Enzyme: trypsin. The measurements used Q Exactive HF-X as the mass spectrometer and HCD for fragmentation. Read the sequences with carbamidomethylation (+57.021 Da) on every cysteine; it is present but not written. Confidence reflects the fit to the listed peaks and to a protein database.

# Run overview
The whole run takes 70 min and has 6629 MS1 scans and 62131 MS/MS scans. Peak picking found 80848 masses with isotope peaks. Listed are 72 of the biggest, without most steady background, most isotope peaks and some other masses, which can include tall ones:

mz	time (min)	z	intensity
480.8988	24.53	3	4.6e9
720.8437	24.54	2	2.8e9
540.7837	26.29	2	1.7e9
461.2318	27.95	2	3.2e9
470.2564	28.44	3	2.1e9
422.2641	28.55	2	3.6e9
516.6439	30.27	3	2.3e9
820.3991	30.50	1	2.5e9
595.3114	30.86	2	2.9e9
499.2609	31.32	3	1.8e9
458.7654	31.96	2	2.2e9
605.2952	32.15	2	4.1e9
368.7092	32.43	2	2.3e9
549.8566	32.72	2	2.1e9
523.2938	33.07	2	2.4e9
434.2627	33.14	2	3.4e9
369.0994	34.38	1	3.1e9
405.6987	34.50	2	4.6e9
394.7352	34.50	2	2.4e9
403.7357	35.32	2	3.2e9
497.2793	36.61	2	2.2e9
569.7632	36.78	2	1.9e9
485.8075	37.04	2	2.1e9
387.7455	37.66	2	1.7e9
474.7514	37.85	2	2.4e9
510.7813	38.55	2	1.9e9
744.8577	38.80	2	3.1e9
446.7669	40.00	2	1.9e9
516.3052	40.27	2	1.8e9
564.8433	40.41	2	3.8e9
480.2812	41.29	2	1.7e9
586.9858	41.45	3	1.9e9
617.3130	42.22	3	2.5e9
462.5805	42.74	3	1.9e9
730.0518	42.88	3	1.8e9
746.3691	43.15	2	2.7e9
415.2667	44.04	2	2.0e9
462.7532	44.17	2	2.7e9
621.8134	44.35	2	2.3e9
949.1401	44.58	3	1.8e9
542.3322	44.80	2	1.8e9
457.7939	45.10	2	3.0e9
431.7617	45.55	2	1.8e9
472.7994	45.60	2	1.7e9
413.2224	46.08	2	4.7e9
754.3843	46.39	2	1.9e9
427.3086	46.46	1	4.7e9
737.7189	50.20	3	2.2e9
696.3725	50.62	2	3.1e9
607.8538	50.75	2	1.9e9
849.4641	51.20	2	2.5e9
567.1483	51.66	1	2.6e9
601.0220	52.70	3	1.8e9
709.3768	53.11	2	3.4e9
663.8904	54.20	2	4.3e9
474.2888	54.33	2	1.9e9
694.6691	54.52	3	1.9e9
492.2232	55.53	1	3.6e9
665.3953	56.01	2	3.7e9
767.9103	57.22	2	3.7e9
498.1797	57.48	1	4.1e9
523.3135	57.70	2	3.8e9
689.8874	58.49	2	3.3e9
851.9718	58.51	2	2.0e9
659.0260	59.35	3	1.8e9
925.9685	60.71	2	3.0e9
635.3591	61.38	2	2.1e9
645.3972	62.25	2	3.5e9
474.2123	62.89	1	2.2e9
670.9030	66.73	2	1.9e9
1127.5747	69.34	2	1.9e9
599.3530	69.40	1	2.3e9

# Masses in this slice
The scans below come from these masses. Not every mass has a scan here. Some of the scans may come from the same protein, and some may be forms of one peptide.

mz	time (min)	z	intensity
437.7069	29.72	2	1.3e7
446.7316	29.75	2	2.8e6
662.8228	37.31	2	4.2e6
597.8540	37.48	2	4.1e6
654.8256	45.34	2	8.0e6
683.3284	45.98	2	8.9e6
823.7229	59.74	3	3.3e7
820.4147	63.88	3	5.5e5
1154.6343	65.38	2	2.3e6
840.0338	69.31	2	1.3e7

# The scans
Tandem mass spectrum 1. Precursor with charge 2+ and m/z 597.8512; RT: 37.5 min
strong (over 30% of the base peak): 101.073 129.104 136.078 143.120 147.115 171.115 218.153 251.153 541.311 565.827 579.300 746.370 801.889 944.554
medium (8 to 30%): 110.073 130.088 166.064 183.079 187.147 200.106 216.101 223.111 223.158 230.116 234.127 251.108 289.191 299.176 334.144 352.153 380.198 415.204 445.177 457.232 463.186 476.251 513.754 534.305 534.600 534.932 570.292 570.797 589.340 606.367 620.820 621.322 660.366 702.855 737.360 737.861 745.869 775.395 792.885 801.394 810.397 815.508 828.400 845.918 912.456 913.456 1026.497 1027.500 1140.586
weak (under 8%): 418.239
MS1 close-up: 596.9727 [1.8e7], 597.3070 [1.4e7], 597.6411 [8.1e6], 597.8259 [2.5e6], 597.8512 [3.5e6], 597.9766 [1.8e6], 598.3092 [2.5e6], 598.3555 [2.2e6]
Likeliest peptide: LHELLINSQK, 0.90
From: Replication restart protein PriA (priA, A0AAW9K0J3)
Peak assignments:
101.073  immonium Q
110.073  immonium H
129.104  y1-H2O
130.088  y1-NH3
147.115  y1
223.158  a2
251.153  b2
380.198  b3
476.251  y4
541.311  y9^2
589.340  y5
606.367  b5
815.508  y7
944.554  y8

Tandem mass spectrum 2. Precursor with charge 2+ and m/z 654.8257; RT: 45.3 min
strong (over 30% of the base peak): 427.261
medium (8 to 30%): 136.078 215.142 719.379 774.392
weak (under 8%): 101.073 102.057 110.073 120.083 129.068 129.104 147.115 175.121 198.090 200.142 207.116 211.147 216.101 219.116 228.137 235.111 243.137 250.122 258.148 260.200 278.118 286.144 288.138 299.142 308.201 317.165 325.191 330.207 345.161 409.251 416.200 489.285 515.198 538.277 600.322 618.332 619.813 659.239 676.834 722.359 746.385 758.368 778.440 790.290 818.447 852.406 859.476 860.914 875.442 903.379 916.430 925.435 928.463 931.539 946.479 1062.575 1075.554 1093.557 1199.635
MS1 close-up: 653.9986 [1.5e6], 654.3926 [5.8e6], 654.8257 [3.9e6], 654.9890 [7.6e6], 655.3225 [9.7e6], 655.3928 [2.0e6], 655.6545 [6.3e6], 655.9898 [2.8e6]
Likeliest peptide: GASFATPNMGDIK, 0.99
From: Amino acid permease (RAK27_02705, A0AAW9JV97)
Peak assignments:
101.073  a2
120.083  immonium F
129.068  b2
129.104  y1-H2O
147.115  y1
198.090  b3-H2O
216.101  b3
260.200  y2
345.161  b4-H2O
416.200  b5-H2O
538.277  y10-H2O^2
774.392  y7
875.442  y8
928.463  y9-H2O
946.479  y9
1093.557  y10

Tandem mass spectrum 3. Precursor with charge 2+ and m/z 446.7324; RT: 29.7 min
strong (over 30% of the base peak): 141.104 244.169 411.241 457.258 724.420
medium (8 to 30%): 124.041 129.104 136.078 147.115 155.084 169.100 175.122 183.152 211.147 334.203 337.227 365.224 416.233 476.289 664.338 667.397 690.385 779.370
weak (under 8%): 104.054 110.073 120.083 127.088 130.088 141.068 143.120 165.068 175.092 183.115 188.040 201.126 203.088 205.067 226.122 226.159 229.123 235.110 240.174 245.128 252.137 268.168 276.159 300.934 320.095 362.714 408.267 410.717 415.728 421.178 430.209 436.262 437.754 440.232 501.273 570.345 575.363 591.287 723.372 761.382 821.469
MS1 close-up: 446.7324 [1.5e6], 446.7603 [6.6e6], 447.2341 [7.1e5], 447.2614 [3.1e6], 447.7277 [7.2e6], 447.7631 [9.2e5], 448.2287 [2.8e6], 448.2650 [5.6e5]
Likeliest peptide: IDYAADPK, 0.90
From: Amino acid permease (RAK27_02705, A0AAW9JV97)
Peak assignments:
129.104  y1-H2O
130.088  y1-NH3
136.078  immonium Y
147.115  y1
201.126  a2
226.159  y2-H2O
229.123  b2
244.169  y2
501.273  y5
664.338  y6
779.370  y7

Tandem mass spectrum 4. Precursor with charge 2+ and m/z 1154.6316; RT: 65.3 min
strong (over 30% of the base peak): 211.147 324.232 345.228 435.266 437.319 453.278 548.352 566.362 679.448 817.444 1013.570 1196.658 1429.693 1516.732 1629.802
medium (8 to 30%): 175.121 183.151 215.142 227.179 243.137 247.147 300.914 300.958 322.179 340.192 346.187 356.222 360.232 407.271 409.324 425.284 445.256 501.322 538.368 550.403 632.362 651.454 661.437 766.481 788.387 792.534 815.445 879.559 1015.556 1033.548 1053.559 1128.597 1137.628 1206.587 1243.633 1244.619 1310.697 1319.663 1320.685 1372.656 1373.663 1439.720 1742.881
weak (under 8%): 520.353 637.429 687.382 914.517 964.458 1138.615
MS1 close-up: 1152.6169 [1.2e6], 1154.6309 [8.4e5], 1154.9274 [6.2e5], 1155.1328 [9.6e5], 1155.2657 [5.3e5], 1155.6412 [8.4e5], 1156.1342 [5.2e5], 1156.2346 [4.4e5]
Likeliest peptide: ELPLLIISGEDDPVGQMGVGIR, 0.99
From: Alpha/beta fold hydrolase (RAK27_14350, A0AAW9K6L1)
Peak assignments:
175.121  y1
183.151  int LP-CO
211.147  int LP
215.142  a2
227.179  int LL
243.137  b2
322.179  b3-H2O
324.232  int LPL
340.192  b3
345.228  y3
425.284  a4
435.266  b4-H2O
437.319  int LPLL
453.278  b4
501.322  y5
538.368  a5
548.352  b5-H2O
550.403  int PLLII
566.362  b5
632.362  y6
651.454  a6
661.437  b6-H2O
679.448  b6
792.534  b7
817.444  y8
879.559  b8
1013.570  y10
1128.597  y11
1243.633  y12
1372.656  y13
1373.663  y13 isotope
1429.693  y14
1516.732  y15
1629.802  y16
1742.881  y17

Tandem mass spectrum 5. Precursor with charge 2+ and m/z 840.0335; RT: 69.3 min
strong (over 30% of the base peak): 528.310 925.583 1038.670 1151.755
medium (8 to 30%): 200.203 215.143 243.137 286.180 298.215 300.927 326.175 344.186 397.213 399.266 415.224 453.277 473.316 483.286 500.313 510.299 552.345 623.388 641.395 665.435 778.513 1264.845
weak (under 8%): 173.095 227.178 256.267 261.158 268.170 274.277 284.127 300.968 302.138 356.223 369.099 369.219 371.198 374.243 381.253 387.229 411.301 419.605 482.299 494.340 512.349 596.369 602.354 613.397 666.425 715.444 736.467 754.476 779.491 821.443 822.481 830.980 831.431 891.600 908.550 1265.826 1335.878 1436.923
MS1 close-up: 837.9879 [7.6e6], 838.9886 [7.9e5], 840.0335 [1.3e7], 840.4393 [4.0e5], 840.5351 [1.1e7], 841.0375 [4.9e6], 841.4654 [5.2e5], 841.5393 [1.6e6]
Likeliest peptide: LETALILPILEVLNK, 0.99
From: Alpha/beta fold hydrolase (RAK27_14350, A0AAW9K6L1)
Peak assignments:
173.095  int TA
215.143  a2
227.178  int LI
243.137  b2
261.158  y2
268.170  int TAL-H2O
284.127  int ETA-H2O
286.180  int TAL
298.215  int ALI
302.138  int ETA
326.175  b3-H2O
344.186  b3
356.223  int ILE
374.243  y3
387.229  a4
397.213  b4-H2O
399.266  int TALI
411.301  int ALIL
415.224  b4
453.277  int PILE
473.316  y4
500.313  a5
510.299  b5-H2O
528.310  b5
552.345  int PILEV
602.354  y5
613.397  a6
623.388  b6-H2O
641.395  b6
665.435  int PILEVL
715.444  y6
736.467  b7-H2O
754.476  b7
908.550  y8-NH3
925.583  y8
1038.670  y9
1151.755  y10
1264.845  y11
1335.878  y12
1436.923  y13

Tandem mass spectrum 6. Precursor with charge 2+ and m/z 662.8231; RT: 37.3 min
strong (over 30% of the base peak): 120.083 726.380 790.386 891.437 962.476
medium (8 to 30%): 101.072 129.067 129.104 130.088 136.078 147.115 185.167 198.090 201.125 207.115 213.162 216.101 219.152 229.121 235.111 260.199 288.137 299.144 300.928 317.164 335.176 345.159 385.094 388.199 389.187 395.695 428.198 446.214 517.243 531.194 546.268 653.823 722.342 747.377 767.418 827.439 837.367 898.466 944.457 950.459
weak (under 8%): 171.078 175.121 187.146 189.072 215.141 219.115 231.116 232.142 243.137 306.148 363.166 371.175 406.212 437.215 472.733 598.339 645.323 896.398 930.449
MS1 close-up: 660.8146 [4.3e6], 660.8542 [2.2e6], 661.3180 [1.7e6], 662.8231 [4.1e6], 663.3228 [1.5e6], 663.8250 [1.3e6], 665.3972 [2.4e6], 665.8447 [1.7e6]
Relative to scan 2, the neutral mass is about 15.99 Da heavier. The peaks in common include that scan's b2, b3, y1 and y2. Shifted by that mass: that scan's y7 to 790.386, y8 to 891.437, y9 to 962.476.
Likeliest peptide: GASFATPNM(ox)GDIK, 0.99
From: Amino acid permease (RAK27_02705, A0AAW9JV97)
Peak assignments:
101.072  a2
120.083  immonium F
129.067  b2
129.104  y1-H2O
130.088  y1-NH3
147.115  y1
198.090  b3-H2O
201.125  int DI-CO
207.115  int SF-CO
216.101  b3
219.115  int FA
229.121  int DI
235.111  int SF
260.199  y2
288.137  int ASF-H2O
306.148  int ASF
335.176  a4
345.159  b4-H2O
363.166  b4
395.695  y7^2
437.215  y8-H2O^2
446.214  y8^2
472.733  y9-H2O^2
517.243  b6-H2O
531.194  int PNM(ox)GD
546.268  y10-H2O^2
653.823  p-H2O^2
790.386  y7
827.439  y8-CH4SO
891.437  y8
944.457  y9-H2O
962.476  y9

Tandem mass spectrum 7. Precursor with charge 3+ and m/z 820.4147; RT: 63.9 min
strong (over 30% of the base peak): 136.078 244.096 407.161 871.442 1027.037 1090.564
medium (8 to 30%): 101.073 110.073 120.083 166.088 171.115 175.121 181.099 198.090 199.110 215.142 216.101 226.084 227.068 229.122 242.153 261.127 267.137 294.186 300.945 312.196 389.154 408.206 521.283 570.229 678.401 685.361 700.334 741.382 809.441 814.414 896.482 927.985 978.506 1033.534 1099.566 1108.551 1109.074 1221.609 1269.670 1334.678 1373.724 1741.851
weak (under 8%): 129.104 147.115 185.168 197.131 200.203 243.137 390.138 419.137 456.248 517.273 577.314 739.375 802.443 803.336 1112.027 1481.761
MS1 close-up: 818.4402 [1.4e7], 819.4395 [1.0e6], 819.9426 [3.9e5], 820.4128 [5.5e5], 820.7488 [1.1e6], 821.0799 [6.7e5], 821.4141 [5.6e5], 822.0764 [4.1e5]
Likeliest peptide: QDYPTLPYFLMGHSMGSFIVR, 0.99
From: Alpha/beta fold hydrolase (RAK27_14350, A0AAW9K6L1)
Peak assignments:
101.073  a1
110.073  immonium H
120.083  immonium F
136.078  immonium Y
171.115  int PT-CO
175.121  y1
181.099  int PT-H2O
197.131  int TL-H2O
199.110  int PT
215.142  int TL
216.101  a2
226.084  b2-H2O
227.068  b2-NH3
244.096  b2
261.127  int YP
294.186  int PTL-H2O
312.196  int PTL
389.154  b3-H2O
390.138  b3-NH3
407.161  b3
517.273  y9^2
521.283  int LPYF
678.401  y6
700.334  b6-H2O
741.382  y13^2
809.441  y7
814.414  p-H2O^3
871.442  y15^2
896.482  y8
927.985  y16^2
978.506  y17^2
1027.037  y18^2
1033.534  y9
1090.564  y10
1099.566  y19-H2O^2
1221.609  y11
1334.678  y12
1481.761  y13

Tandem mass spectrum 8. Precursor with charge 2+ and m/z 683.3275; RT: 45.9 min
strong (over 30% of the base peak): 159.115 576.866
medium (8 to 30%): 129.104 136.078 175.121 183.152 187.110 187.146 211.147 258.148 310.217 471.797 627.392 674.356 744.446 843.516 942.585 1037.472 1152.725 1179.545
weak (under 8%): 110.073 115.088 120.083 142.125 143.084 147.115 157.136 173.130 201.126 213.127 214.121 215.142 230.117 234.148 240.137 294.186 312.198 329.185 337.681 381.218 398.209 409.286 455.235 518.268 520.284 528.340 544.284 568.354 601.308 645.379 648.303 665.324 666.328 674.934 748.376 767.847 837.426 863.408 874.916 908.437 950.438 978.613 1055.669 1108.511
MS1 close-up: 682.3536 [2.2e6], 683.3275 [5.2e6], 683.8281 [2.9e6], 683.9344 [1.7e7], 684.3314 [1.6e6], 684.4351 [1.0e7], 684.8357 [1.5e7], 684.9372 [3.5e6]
Likeliest peptide: SVAASSDFGYFSK, 0.99
From: Alpha/beta fold hydrolase (RAK27_14350, A0AAW9K6L1)
Peak assignments:
120.083  immonium F
129.104  y1-H2O
136.078  immonium Y
147.115  y1
159.115  a2
187.110  b2
230.117  int AAS
234.148  y2
240.137  b3-H2O
258.148  b3
329.185  b4
381.218  y3
398.209  b5-H2O
544.284  y4
601.308  y5
748.376  y6
863.408  y7
950.438  y8
1037.472  y9
1108.511  y10
1179.545  y11
Another precursor seems to contribute: LTPIVVVNKIDR, 2+, precursor 683.93. Ions: y1 175.121, b2 215.142, b3 312.198, y5 645.379, y6 744.446, y7 843.516, y8 942.585, y9 1055.669, y10 1152.725

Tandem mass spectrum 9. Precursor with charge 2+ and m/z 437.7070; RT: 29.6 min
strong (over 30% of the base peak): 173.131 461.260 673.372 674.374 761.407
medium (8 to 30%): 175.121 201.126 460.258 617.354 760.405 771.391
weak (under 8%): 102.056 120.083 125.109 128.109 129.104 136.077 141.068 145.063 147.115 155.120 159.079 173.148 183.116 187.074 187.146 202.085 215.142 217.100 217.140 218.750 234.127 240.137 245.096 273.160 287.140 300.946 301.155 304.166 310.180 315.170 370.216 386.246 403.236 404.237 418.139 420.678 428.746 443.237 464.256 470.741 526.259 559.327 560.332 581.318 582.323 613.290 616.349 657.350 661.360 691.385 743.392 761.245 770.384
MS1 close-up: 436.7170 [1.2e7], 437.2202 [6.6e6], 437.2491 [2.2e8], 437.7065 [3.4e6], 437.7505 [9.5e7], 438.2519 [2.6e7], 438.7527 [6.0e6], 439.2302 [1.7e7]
Likeliest peptide: NFSSEYK, 0.50; or something unlisted, 0.50
From: Amino acid permease (RAK27_02705, A0AAW9JV97), if the peptide is right
Peak assignments:
102.056  immonium E
120.083  immonium F
136.077  immonium Y
147.115  y1
234.127  a2
245.096  b2-NH3
310.180  y2
526.259  y4
613.290  y5

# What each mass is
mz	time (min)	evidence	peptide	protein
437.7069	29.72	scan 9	NFSSEYK (only a guess)	Amino acid permease (A0AAW9JV97), if the peptide is right
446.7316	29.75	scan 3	IDYAADPK	Amino acid permease (A0AAW9JV97)
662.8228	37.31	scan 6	GASFATPNM(ox)GDIK	Amino acid permease (A0AAW9JV97)
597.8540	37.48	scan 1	LHELLINSQK	priA
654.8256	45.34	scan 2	GASFATPNMGDIK	Amino acid permease (A0AAW9JV97)
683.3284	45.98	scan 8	SVAASSDFGYFSK	Alpha/beta fold hydrolase (A0AAW9K6L1)
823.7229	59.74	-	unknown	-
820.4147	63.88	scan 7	QDYPTLPYFLMGHSMGSFIVR	Alpha/beta fold hydrolase (A0AAW9K6L1)
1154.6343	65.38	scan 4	ELPLLIISGEDDPVGQMGVGIR	Alpha/beta fold hydrolase (A0AAW9K6L1)
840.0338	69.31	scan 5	LETALILPILEVLNK	Alpha/beta fold hydrolase (A0AAW9K6L1)

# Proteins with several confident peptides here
- Scans 2, 3 and 6: 2 peptides of Amino acid permease (RAK27_02705, A0AAW9JV97). These scans cover residues 180-192 and 436-443 of its 478 residues. Scan 9 may belong here too.
- Scans 4, 5, 7 and 8: 4 peptides of Alpha/beta fold hydrolase (RAK27_14350, A0AAW9K6L1). These scans cover residues 42-54, 74-94, 117-131 and 210-231 of its 278 residues.